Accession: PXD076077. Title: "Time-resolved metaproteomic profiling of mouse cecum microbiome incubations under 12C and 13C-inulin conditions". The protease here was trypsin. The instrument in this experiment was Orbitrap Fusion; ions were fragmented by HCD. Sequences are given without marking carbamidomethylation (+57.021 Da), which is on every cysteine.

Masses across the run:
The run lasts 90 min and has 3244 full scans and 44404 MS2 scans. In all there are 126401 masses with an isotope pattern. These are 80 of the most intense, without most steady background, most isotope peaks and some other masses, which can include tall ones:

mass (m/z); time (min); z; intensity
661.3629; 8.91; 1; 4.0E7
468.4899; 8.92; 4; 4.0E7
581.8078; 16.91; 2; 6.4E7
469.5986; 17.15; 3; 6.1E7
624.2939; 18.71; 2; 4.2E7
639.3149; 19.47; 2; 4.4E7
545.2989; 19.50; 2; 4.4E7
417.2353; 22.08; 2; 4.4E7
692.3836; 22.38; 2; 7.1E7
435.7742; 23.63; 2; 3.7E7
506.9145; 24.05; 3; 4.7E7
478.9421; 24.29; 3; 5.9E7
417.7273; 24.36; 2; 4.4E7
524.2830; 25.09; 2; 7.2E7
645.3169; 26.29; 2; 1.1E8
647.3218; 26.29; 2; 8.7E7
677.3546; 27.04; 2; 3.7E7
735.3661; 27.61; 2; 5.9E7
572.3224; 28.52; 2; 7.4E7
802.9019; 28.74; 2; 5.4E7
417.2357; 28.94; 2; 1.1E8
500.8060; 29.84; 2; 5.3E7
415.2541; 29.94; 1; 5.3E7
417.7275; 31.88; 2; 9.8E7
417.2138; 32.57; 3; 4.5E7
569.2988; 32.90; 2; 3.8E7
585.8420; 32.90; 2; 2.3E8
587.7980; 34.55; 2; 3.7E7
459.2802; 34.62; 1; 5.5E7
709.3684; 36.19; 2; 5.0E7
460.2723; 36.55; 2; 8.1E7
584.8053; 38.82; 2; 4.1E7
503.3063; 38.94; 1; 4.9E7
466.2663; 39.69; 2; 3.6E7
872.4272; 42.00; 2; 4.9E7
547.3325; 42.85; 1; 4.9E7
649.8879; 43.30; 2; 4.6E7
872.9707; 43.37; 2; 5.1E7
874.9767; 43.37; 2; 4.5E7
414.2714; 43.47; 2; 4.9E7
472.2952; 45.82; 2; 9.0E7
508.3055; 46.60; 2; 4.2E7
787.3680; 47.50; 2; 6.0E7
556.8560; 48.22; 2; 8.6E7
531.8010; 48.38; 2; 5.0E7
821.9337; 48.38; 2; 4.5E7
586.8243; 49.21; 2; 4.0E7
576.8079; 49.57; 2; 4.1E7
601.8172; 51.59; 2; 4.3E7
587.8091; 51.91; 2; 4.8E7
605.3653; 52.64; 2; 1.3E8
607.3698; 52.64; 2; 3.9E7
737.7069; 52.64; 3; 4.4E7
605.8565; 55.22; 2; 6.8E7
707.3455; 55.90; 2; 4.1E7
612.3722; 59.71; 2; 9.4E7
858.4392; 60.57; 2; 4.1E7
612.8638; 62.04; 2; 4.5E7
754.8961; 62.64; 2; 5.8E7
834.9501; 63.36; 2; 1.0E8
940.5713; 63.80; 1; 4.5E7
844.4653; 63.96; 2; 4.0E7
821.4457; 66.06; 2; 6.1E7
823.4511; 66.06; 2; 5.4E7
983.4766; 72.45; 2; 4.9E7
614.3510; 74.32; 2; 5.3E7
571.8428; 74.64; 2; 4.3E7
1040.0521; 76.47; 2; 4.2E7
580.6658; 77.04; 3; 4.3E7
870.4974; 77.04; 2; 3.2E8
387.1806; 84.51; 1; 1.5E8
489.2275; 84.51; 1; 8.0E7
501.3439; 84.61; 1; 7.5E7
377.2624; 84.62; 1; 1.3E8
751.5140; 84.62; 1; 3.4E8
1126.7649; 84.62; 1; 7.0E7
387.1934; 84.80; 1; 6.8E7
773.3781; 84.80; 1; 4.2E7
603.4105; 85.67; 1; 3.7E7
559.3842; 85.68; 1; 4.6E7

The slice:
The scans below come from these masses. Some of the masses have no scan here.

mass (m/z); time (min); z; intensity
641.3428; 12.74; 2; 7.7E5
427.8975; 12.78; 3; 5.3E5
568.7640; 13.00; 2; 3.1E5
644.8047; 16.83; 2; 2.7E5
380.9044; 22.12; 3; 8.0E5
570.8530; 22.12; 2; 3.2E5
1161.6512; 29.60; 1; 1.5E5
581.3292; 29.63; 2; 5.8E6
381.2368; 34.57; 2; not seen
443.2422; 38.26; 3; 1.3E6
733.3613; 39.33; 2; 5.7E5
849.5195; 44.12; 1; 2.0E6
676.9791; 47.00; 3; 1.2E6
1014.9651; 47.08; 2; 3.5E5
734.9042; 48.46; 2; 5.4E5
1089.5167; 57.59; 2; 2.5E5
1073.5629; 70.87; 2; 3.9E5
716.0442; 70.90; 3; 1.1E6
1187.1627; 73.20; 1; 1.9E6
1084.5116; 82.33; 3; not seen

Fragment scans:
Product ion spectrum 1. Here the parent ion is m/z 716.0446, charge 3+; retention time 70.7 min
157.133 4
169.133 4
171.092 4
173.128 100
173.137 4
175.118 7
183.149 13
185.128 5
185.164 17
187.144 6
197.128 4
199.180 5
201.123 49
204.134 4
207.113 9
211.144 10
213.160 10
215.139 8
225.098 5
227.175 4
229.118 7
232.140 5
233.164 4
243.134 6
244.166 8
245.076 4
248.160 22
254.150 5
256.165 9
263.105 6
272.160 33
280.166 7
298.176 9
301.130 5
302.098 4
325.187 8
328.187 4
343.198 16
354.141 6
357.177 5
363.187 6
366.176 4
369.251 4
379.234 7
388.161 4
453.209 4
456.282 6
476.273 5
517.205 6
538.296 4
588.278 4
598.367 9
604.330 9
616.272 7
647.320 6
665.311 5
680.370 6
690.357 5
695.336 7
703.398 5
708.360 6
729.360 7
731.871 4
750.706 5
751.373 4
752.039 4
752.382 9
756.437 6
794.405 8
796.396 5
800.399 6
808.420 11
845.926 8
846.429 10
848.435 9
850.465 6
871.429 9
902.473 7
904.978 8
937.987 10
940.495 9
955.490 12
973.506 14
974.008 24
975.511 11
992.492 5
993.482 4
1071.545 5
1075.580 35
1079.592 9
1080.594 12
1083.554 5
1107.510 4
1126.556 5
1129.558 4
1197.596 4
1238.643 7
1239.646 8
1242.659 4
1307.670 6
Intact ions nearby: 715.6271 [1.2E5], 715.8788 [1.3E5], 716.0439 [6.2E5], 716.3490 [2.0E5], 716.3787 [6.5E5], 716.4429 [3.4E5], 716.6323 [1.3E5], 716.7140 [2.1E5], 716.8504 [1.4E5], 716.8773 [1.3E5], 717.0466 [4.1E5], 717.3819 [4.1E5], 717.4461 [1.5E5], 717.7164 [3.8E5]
Likeliest peptide: SLAALVESHYPQFVQLDTK [firm, 99%]
Annotated peaks: int LA-CO (157.133), a2 (173.128), int LA (185.128), int LV-CO (185.164), b2 (201.123), int LV (213.160), int SH (225.098), int VE (229.118), a3 (244.166), y2 (248.160), b3-H2O (254.150), int LAA (256.165), b3 (272.160), int HY (301.130), b4-H2O (325.187), b4 (343.198), int ESH (354.141), int QLD (357.177), y3 (363.187), int LAAL (369.251), int SHY (388.161), int VESH (453.209), b5 (456.282), y4 (476.273), int ESHY (517.205), y9²⁺ (538.296), y5 (604.330), y6 (703.398), y12²⁺ (731.871), y13²⁺ (796.396), y14²⁺ (845.926), y14²⁺+i (846.429), y7 (850.465), y15²⁺ (902.473), y16²⁺ (937.987), y17²⁺ (973.506), y17²⁺+i (974.008), b10 (1071.545), y9 (1075.580), y10 (1238.643), y10+i (1239.646)

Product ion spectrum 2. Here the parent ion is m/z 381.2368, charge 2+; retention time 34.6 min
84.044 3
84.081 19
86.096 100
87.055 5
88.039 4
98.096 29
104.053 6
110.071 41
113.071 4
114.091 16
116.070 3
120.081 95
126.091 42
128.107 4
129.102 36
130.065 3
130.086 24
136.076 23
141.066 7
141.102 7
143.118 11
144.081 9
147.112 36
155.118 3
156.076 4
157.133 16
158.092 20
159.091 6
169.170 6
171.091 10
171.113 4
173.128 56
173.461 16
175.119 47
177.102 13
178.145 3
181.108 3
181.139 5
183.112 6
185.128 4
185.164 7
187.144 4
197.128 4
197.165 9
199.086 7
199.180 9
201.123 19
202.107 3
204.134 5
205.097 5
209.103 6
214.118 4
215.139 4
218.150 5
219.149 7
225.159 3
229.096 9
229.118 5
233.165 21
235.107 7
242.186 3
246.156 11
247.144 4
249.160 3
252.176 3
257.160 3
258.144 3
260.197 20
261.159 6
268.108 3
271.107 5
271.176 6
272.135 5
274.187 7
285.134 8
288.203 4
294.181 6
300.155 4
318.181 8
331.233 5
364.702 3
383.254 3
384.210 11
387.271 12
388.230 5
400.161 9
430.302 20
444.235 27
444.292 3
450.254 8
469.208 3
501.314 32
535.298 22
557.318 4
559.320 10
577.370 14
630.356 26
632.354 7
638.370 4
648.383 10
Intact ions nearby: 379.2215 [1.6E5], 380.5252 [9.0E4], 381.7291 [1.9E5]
Likeliest peptide: LFGGVIR [firm, 98%]
Annotated peaks: L/I immonium (86.096), F immonium (120.081), y1-NH3 (158.092), y1 (175.119), int GGV (214.118), a2 (233.165), b2 (261.159), y2-NH3 (271.176), y2 (288.203), b3 (318.181), y3 (387.271), y4 (444.292), y5 (501.314), y6 (648.383)

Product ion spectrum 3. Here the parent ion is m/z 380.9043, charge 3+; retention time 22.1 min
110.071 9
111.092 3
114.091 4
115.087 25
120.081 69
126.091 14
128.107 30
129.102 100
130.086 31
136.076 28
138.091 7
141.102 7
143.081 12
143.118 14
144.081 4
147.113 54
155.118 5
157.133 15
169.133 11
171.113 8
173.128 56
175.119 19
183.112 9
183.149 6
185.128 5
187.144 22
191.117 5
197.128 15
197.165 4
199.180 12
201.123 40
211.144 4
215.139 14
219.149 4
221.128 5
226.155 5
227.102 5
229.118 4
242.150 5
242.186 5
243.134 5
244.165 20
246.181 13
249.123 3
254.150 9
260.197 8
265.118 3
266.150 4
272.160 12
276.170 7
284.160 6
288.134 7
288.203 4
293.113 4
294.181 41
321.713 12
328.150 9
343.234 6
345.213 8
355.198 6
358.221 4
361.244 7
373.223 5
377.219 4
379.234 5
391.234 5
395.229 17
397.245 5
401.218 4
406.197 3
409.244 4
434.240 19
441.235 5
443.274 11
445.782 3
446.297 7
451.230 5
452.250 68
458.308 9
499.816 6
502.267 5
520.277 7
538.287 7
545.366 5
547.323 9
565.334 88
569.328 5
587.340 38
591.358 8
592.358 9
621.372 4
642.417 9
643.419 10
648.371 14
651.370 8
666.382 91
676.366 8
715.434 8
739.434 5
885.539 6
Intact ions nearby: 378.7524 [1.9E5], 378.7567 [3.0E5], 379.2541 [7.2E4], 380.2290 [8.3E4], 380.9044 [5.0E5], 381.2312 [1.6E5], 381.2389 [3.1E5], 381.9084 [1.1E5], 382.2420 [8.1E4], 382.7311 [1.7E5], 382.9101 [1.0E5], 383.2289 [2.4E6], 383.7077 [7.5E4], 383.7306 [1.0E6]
Likeliest peptide: AALGLKPETLK [firm, 99%]
Annotated peaks: a2 (115.087), y1-H2O (129.102), y1-NH3 (130.086), b2 (143.081), y1 (147.113), y2-H2O (242.186), y2 (260.197), y3-H2O (343.234), y6²⁺ (358.221), y3 (361.244), y8²⁺ (443.274), y9²⁺ (499.816), y5-H2O (569.328), y5 (587.340), y6 (715.434), y8 (885.539)

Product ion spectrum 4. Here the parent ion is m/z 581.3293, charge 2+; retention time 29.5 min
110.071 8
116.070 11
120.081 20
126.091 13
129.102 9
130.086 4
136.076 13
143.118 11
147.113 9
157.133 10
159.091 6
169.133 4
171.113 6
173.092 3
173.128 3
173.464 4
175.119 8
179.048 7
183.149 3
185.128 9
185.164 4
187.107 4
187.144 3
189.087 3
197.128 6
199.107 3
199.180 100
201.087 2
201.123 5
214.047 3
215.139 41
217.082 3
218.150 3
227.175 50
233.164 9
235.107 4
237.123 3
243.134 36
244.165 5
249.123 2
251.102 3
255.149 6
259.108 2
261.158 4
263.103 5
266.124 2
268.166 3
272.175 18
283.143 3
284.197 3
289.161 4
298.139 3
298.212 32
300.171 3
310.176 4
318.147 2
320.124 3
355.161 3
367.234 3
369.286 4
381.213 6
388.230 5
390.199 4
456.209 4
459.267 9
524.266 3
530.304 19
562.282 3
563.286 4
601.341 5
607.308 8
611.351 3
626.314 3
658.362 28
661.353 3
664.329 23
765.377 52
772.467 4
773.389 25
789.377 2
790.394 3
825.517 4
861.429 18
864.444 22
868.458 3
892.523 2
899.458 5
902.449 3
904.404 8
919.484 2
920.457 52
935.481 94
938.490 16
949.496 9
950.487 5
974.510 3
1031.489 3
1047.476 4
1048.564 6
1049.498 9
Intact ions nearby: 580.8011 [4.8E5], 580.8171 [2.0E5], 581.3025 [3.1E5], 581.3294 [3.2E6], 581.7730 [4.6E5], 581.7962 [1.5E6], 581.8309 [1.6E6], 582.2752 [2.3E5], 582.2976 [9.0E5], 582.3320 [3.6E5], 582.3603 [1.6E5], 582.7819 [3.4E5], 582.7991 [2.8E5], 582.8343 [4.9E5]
Likeliest peptide: IIAVTGPEAYK [firm, 99%]
Annotated peaks: y1-H2O (129.102), y1-NH3 (130.086), Y immonium (136.076), int AV-CO (143.118), y1 (147.113), int IA-CO (157.133), int AV (171.113), int EA-CO (173.092), int VT-CO (173.128), int IA (185.128), a2 (199.180), int EA (201.087), int VT (201.123), b2 (227.175), int AY (235.107), int IAV (284.197), int PEA (298.139), b3 (298.212), y2 (310.176), int GPEA (355.161), y3 (381.213), y5 (607.308), y6 (664.329), y7 (765.377), y8 (864.444), y9 (935.481), y10 (1048.564)

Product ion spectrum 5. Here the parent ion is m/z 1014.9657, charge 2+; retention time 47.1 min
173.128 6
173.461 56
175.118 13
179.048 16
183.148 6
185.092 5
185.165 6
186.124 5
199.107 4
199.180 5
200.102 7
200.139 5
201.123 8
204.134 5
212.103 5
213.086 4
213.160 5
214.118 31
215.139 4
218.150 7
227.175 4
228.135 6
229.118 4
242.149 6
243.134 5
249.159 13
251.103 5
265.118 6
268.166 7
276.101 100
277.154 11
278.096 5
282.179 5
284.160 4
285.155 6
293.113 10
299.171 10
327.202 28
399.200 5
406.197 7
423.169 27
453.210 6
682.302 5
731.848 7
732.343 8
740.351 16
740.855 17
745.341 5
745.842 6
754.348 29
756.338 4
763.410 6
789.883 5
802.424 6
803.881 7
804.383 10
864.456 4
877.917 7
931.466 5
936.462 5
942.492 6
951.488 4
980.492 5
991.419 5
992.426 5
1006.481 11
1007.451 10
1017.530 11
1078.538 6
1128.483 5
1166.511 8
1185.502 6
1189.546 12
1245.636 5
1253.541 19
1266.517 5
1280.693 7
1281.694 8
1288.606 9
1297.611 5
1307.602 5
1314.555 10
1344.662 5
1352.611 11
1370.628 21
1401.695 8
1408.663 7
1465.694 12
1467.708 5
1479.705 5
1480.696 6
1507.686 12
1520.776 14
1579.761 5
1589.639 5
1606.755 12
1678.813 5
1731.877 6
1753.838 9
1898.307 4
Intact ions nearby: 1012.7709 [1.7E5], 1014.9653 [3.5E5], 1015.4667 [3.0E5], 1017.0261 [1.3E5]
Likeliest peptide: VNLIGEHTDYNGGHVFPC [firm, 99%]
Annotated peaks: y1 (179.048), a2 (186.124), b2 (214.118), y2 (276.101), b3 (327.202), y3 (423.169), b14-H2O²⁺ (745.341), b14-NH3²⁺ (745.842), b14²⁺ (754.348), b7 (763.410), b15²⁺ (803.881), b15²⁺+i (804.383), b8 (864.456), y11 (1266.517), b13-H2O (1352.611), b13 (1370.628), b14 (1507.686), y14 (1589.639), b15 (1606.755), b16 (1753.838)

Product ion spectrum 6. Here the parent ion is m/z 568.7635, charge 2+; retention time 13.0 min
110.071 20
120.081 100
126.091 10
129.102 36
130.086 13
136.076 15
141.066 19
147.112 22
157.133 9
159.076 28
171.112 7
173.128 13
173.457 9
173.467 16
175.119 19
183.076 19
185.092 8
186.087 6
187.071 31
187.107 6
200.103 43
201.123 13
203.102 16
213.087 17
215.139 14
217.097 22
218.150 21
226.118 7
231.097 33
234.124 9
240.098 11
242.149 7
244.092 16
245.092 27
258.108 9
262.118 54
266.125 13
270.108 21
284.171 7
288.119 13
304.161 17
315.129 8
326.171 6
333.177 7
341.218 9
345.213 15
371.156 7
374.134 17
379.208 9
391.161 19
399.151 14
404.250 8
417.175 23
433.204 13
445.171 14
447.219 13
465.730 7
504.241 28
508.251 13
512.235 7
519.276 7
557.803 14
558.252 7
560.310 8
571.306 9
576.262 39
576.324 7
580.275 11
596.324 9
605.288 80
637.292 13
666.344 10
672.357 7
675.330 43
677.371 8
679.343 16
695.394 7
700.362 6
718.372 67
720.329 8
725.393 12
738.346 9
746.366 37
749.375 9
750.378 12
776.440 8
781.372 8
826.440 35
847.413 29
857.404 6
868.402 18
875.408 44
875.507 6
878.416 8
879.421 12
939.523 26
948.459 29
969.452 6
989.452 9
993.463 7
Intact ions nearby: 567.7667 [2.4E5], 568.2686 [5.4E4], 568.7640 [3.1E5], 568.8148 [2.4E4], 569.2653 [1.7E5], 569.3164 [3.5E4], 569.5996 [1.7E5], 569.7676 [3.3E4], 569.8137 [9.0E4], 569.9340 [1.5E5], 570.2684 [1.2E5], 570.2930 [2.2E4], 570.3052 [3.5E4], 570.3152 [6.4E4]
Likeliest peptide: FNEAVENDAK [firm, 99%]
Annotated peaks: F immonium (120.081), y1-H2O (129.102), y1-NH3 (130.086), y1 (147.112), y2-NH3 (201.123), y2 (218.150), a2 (234.124), b2-NH3 (245.092), b2 (262.118), int NEA (315.129), y3 (333.177), b3-NH3 (374.134), b3 (391.161), b4-NH3 (445.171), y4 (447.219), y5-H2O (558.252), y5 (576.262), y6 (675.330), y7 (746.366), y8-H2O (857.404), y8 (875.408), y9 (989.452)
Apparently also in the isolation window: GETELTAEER (2+, m/z 567.77): y1 (175.119), b2 (187.071), b3 (288.119), y2 (304.161), y3 (433.204), y4 (504.241), y5 (605.288), y6 (718.372), y7 (847.413), y8 (948.459)

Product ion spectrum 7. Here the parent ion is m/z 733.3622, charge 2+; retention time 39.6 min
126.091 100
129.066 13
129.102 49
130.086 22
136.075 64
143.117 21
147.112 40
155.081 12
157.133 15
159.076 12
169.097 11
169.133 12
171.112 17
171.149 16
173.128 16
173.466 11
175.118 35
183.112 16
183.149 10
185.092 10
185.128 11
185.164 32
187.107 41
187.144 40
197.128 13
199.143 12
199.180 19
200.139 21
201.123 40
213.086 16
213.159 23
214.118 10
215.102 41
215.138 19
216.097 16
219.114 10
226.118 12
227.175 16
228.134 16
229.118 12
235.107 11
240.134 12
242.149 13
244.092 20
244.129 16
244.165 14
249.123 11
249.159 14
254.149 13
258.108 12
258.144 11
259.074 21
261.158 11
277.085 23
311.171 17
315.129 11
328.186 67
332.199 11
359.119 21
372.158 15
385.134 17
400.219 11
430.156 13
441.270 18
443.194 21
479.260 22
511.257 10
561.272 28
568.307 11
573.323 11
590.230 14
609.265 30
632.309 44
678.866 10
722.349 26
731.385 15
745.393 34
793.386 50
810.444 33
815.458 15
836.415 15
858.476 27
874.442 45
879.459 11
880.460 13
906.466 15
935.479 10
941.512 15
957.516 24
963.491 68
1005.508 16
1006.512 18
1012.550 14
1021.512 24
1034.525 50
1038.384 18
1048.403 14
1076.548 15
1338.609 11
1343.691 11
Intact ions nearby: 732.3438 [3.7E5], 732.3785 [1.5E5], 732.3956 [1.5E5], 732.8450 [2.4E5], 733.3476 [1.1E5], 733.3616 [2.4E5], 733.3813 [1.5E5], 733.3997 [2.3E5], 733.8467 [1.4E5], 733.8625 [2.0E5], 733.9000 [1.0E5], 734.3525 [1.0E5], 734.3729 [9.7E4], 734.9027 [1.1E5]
Likeliest peptide: EM(+15.99)IAM(+15.99)LLAGGQGSR [good, 90%]
Annotated peaks: y1 (175.118), b2-CH4SO (213.086), b2-H2O (259.074), b2 (277.085), b3-H2O (372.158), b4-H2O (443.194), y6 (561.272), b5-H2O (590.230), y7 (632.309), y8 (745.393), y9 (858.476), y10-CH4SO (941.512), y10 (1005.508), y10+i (1006.512), y11-CH4SO (1012.550), y11 (1076.548)

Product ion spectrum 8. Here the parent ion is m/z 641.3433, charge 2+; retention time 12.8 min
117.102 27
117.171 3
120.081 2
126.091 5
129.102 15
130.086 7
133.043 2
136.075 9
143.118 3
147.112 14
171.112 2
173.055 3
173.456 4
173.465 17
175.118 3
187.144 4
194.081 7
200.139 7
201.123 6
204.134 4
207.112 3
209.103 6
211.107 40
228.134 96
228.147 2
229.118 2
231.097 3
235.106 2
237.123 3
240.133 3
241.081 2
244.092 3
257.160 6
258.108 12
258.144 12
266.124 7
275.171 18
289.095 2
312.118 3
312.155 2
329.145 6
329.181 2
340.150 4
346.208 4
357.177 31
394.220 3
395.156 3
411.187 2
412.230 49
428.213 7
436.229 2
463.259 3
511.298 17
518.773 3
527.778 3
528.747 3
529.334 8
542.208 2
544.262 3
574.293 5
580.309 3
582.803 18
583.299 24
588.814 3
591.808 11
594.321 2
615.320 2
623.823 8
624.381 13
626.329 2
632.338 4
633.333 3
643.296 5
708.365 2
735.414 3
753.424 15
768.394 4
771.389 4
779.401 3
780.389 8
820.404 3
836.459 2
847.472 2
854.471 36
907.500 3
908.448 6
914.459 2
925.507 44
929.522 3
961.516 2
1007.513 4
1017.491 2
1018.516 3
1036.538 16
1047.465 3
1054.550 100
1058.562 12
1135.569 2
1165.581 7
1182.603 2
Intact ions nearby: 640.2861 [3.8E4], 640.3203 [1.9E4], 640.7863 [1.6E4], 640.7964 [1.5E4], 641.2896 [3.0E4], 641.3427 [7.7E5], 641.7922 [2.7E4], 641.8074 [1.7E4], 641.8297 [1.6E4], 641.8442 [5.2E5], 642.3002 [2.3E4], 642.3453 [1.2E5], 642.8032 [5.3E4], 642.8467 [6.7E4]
Likeliest peptide: VQEATELVHQK [firm, 99%]
Annotated peaks: y1-H2O (129.102), y1-NH3 (130.086), y1 (147.112), a2 (200.139), b2-NH3 (211.107), b2 (228.134), int TE (231.097), y2-H2O (257.160), int QE (258.108), y2-NH3 (258.144), int HQ (266.124), y2 (275.171), int QEA (329.145), a3 (329.181), b3-NH3 (340.150), b3 (357.177), y3-H2O (394.220), b4-NH3 (411.187), y3 (412.230), b4 (428.213), y8²⁺ (463.259), y4 (511.298), y9-H2O²⁺ (518.773), y9²⁺ (527.778), y10-H2O²⁺ (582.803), y10-NH3²⁺ (583.299), y10²⁺ (591.808), y5 (624.381), precursor-H2O²⁺ (632.338), y6-H2O (735.414), y6 (753.424), b7 (771.389), y7-H2O (836.459), y7 (854.471), y8-H2O (907.500), y8 (925.507), b9 (1007.513), y9-H2O (1036.538), y9 (1054.550), b10 (1135.569), y10-NH3 (1165.581), y10 (1182.603)

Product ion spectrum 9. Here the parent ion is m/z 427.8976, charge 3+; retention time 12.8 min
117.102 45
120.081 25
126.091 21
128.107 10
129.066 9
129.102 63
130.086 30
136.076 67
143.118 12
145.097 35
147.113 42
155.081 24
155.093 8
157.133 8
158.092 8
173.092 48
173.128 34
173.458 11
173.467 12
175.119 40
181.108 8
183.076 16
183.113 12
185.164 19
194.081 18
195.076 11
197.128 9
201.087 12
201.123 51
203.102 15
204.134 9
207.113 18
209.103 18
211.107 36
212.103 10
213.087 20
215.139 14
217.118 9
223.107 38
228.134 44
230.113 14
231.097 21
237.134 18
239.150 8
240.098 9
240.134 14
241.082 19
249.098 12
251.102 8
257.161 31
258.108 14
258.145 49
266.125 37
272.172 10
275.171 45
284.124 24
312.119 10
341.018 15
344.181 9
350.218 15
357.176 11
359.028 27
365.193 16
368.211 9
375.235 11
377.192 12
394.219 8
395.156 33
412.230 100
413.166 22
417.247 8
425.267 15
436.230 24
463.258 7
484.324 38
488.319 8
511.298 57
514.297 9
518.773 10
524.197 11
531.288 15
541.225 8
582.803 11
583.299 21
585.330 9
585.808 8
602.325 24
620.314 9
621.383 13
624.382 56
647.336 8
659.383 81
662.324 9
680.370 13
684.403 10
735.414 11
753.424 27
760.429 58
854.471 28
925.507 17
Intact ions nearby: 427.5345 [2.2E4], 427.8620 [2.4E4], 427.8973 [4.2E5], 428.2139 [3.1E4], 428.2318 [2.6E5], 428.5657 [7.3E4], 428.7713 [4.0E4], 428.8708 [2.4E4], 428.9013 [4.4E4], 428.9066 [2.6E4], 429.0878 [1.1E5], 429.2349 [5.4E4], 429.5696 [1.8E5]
The same neutral mass as scan 8, in a different charge state and at about the same time. Shared peaks include scan 8's y2, y3, y4, y5, y6, y7, y8 and y8²⁺.
Likeliest peptide: VQEATELVHQK [firm, 99%]
Annotated peaks: y1-H2O (129.102), y1-NH3 (130.086), y1 (147.113), b2-NH3 (211.107), b2 (228.134), y2-H2O (257.161), y2-NH3 (258.145), y2 (275.171), int TEL (344.181), int LVH (350.218), b3 (357.176), int VHQ (365.193), y6-H2O²⁺ (368.211), y3-H2O (394.219), y3 (412.230), y8²⁺ (463.258), y4 (511.298), y9-H2O²⁺ (518.773), y10-H2O²⁺ (582.803), y10-NH3²⁺ (583.299), y5 (624.382), y6-H2O (735.414), y6 (753.424), y7 (854.471), y8 (925.507)
Apparently also in the isolation window: HALNPEHPVLR (3+, m/z 428.24): y1 (175.119), b2 (209.103), b4 (436.230), y4 (484.324), y5 (621.383), b6 (662.324)

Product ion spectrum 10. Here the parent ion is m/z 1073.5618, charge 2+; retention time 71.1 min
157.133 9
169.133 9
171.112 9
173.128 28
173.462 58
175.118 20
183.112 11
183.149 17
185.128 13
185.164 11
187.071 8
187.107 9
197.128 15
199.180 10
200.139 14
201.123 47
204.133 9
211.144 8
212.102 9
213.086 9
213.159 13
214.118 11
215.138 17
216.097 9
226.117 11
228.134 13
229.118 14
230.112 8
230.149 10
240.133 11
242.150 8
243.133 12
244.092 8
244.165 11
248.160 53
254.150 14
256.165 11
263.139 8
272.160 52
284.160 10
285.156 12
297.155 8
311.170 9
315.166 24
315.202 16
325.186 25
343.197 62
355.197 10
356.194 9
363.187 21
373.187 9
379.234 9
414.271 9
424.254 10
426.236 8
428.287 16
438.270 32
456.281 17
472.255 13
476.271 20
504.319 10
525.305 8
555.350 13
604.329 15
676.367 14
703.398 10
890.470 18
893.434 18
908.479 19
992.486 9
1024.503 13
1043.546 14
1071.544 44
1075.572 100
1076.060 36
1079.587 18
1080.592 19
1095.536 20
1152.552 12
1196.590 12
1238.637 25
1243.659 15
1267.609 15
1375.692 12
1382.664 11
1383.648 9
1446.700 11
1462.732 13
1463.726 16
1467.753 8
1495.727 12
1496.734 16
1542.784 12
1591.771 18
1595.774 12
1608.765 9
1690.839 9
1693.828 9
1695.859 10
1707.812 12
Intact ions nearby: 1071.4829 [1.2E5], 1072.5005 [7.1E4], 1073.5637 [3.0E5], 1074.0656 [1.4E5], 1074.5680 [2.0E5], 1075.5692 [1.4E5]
Same neutral mass as scan 1, at another charge and at about the same time. Shared peaks include scan 1's b10, y2, y3, y4, y5, y6, y9 and y10.
Likeliest peptide: SLAALVESHYPQFVQLDTK [firm, 99%]
Annotated peaks: int LA-CO (157.133), a2 (173.128), b2-H2O (183.112), int LA (185.128), int LV-CO (185.164), int VQ-CO (200.139), b2 (201.123), int LV (213.159), int PQ (226.117), int VQ (228.134), int VE (229.118), y2-H2O (230.149), int QL (242.150), a3 (244.165), y2 (248.160), b3-H2O (254.150), int LAA (256.165), b3 (272.160), a4 (315.202), b4-H2O (325.186), b4 (343.197), y3 (363.187), int PQF (373.187), a5 (428.287), b5-H2O (438.270), b5 (456.281), int PQFV (472.255), y4 (476.271), b6 (555.350), y5 (604.329), y6 (703.398), b9-H2O (890.470), b9 (908.479), a10 (1043.546), b10 (1071.544), y9 (1075.572), y10 (1238.637), y11 (1375.692), y12 (1462.732), y12+i (1463.726), b14 (1542.784), y13 (1591.771), y14 (1690.839)

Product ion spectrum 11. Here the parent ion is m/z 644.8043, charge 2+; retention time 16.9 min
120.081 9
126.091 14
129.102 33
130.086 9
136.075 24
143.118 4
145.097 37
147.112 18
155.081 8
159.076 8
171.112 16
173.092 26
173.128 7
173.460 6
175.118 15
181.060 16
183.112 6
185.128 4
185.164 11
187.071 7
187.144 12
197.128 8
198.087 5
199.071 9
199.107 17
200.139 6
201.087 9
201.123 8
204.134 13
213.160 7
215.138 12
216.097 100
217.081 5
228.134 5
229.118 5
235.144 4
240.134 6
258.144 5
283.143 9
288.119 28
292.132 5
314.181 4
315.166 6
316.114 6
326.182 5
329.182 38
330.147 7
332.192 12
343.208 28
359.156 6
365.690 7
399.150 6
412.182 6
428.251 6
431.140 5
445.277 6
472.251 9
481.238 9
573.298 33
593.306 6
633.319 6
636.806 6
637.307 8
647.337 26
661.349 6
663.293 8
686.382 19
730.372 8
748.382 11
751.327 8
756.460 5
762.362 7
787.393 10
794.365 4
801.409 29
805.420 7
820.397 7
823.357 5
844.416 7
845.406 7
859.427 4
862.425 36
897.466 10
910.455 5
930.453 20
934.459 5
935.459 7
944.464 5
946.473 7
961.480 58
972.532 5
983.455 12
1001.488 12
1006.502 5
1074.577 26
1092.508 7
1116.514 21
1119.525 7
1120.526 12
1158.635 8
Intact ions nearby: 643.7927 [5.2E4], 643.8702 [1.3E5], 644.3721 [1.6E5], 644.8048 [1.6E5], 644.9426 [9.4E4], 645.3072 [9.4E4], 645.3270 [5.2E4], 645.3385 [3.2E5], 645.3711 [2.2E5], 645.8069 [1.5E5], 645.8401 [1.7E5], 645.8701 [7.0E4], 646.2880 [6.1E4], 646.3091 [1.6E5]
Likeliest peptide: TADAEDITEPAR [firm, 99%]
Annotated peaks: a2 (145.097), b2-H2O (155.081), b2 (173.092), y1 (175.118), b3 (288.119), int DAE (316.114), y3-NH3 (326.182), y3 (343.208), b4 (359.156), int DAED (431.140), y4 (472.251), y5 (573.298), y6 (686.382), y7 (801.409), y8 (930.453), y9 (1001.488), y10 (1116.514)

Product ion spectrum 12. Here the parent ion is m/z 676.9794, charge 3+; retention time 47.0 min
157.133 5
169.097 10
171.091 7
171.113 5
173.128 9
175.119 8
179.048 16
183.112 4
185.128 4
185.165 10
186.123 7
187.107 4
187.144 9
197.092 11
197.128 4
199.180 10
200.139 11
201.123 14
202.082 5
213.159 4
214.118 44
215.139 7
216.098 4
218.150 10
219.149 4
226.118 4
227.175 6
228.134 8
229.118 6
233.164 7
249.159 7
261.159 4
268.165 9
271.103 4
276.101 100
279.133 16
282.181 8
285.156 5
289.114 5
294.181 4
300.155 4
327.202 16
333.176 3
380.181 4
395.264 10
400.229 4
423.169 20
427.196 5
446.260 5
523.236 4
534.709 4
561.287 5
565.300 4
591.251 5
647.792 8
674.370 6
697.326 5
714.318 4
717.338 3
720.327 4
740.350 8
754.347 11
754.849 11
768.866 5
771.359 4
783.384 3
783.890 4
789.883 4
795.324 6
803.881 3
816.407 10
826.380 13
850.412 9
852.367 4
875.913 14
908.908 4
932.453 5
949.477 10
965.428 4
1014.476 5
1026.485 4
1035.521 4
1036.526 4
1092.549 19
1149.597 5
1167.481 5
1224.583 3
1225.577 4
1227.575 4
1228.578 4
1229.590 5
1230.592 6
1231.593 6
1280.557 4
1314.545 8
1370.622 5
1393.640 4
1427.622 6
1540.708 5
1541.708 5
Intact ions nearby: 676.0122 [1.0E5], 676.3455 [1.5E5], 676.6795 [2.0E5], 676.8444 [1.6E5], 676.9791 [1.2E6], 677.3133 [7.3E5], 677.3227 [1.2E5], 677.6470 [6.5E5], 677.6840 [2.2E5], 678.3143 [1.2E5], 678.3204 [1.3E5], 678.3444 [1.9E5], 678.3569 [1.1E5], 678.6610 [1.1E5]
The same neutral mass as scan 5, in a different charge state and at about the same time. Shared peaks include that scan's b2, b3, b13, b14²⁺, b15²⁺, y1, y2 and y3.
Likeliest peptide: VNLIGEHTDYNGGHVFPC [firm, 99%]
Annotated peaks: y1 (179.048), a2 (186.123), b2-NH3 (197.092), b2 (214.118), y2 (276.101), int IGE (300.155), b3 (327.202), y3 (423.169), b14²⁺ (754.347), b14²⁺+i (754.849), y14²⁺ (795.324), b15²⁺ (803.881), y17²⁺ (965.428), b13 (1370.622)

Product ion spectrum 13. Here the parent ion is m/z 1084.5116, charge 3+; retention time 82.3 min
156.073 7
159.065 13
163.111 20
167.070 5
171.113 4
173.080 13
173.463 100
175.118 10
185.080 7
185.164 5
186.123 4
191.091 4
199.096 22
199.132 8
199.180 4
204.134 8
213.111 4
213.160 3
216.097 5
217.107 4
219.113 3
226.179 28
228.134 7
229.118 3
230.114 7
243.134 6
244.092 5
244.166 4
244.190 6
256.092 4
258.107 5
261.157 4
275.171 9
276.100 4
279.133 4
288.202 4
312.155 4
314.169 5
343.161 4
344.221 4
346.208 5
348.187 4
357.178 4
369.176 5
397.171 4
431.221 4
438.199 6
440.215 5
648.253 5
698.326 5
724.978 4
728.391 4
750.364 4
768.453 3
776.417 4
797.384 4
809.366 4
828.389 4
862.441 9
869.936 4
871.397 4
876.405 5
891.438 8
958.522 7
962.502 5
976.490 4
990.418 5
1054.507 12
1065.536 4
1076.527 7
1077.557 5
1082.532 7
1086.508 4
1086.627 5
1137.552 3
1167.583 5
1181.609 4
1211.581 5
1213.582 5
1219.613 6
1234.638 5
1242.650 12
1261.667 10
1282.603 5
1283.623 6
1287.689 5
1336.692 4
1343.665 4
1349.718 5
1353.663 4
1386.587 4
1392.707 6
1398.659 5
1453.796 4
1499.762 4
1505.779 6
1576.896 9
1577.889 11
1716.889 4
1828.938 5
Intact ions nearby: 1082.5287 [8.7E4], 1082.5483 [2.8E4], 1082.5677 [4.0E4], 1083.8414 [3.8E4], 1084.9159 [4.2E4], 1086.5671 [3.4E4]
Likeliest peptide: no peptide assigned

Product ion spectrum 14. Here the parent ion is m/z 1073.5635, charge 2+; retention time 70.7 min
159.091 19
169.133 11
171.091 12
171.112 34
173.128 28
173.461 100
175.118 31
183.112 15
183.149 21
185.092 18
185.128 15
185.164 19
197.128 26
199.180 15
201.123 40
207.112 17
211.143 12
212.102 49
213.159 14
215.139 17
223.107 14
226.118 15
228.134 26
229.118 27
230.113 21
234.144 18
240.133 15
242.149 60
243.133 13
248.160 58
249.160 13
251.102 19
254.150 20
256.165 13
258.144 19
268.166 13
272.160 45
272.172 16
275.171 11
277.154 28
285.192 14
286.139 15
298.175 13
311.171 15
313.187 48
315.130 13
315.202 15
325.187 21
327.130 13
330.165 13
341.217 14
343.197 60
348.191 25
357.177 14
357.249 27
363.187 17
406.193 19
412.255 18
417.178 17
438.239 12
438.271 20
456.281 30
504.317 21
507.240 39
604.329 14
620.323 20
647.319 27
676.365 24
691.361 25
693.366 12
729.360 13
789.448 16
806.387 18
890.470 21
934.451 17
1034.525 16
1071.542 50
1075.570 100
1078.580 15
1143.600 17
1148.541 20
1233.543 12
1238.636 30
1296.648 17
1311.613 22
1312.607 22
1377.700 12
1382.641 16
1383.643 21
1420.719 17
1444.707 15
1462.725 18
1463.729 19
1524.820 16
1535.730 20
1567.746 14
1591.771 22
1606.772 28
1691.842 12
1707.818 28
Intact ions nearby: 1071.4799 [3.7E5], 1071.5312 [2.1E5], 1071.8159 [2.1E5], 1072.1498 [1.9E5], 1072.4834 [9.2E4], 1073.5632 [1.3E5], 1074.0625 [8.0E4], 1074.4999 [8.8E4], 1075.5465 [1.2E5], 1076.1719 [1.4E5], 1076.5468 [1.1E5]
The same neutral mass as scan 1, at another charge and at about the same time. Shared peaks include scan 1's b4, b5, b10, y2, y3, y5, y9 and y10.
Likeliest peptide: SLAALVESHYPQFVQLDTK [firm, 99%]
Annotated peaks: a2 (173.128), b2-H2O (183.112), b2 (201.123), y2 (248.160), b3-H2O (254.150), int LAA (256.165), b3 (272.160), a4 (315.202), b4-H2O (325.187), int LDT (330.165), int VQL (341.217), b4 (343.197), int QLD (357.177), y3 (363.187), b5-H2O (438.271), b5 (456.281), y5 (604.329), b9-H2O (890.470), b10 (1071.542), y9 (1075.570), y10 (1238.636), b12 (1296.648), y12-H2O (1444.707), y12 (1462.725), y12+i (1463.729), y13 (1591.771)

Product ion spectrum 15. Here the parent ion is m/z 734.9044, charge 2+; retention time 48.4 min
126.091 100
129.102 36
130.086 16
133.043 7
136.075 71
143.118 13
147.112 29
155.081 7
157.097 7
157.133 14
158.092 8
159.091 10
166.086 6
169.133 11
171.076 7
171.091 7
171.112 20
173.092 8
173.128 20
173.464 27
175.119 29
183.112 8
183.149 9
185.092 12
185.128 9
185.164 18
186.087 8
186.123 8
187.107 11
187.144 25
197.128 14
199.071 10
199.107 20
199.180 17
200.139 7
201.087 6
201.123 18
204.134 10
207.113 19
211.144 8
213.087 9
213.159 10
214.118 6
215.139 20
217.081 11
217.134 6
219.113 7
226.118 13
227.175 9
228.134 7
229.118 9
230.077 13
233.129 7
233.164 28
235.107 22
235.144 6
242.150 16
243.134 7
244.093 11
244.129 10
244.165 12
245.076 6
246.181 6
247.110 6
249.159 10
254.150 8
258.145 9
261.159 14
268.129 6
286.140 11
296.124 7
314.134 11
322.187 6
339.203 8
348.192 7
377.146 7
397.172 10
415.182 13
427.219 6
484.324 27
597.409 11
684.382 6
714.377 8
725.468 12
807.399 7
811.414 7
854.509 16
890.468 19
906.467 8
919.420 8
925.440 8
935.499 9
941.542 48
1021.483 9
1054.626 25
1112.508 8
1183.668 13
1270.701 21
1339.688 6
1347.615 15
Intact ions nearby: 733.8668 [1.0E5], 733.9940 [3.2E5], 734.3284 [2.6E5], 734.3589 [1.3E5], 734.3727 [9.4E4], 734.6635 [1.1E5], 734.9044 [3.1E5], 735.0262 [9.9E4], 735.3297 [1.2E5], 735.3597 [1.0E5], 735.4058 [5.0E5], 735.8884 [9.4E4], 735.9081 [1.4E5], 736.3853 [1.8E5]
Likeliest peptide: TPSELSEQLPVIR [firm, 99%]
Annotated peaks: y1-NH3 (158.092), a2 (171.112), y1 (175.119), b2 (199.107), a3 (258.145), b3-H2O (268.129), b3 (286.140), int PSE-H2O (296.124), int PSE (314.134), int QLP (339.203), b4-H2O (397.172), b4 (415.182), int PSEL (427.219), y4 (484.324), y5 (597.409), y12²⁺ (684.382), y6 (725.468), y7 (854.509), y8 (941.542), y9 (1054.626), y10 (1183.668), y11 (1270.701)

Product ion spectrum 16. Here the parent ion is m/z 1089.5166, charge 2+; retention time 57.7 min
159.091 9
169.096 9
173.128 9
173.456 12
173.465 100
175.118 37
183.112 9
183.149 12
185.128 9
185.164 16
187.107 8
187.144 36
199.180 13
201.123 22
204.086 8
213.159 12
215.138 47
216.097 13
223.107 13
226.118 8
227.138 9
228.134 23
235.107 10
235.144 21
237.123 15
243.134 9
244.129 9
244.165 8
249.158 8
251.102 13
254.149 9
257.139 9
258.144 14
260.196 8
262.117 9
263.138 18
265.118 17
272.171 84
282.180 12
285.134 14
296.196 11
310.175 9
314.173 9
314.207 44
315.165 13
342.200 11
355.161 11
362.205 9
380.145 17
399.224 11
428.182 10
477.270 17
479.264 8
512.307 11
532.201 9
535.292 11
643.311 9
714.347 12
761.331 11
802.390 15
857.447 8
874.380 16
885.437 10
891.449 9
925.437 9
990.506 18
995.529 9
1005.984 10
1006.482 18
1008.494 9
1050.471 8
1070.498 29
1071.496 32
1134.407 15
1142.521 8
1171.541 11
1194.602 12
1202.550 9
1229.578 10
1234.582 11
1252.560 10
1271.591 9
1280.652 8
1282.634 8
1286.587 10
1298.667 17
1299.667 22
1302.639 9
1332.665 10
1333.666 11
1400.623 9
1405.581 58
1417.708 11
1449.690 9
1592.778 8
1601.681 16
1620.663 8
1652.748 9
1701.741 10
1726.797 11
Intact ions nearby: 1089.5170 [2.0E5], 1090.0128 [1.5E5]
Likeliest peptide: no peptide assigned

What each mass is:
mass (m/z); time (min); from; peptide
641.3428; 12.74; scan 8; VQEATELVHQK
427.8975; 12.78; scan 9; VQEATELVHQK
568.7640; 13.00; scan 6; FNEAVENDAK
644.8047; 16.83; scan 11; TADAEDITEPAR
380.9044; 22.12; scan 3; AALGLKPETLK
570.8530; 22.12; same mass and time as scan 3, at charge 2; AALGLKPETLK
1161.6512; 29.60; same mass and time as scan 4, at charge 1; IIAVTGPEAYK
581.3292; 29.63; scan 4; IIAVTGPEAYK
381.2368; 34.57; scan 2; LFGGVIR
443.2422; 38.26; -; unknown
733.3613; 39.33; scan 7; EM(+15.99)IAM(+15.99)LLAGGQGSR
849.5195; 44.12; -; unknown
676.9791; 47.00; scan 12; VNLIGEHTDYNGGHVFPC
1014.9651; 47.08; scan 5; VNLIGEHTDYNGGHVFPC
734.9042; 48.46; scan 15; TPSELSEQLPVIR
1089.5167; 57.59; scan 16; unknown
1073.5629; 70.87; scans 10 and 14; SLAALVESHYPQFVQLDTK
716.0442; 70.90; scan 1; SLAALVESHYPQFVQLDTK
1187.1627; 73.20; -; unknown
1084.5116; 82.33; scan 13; unknown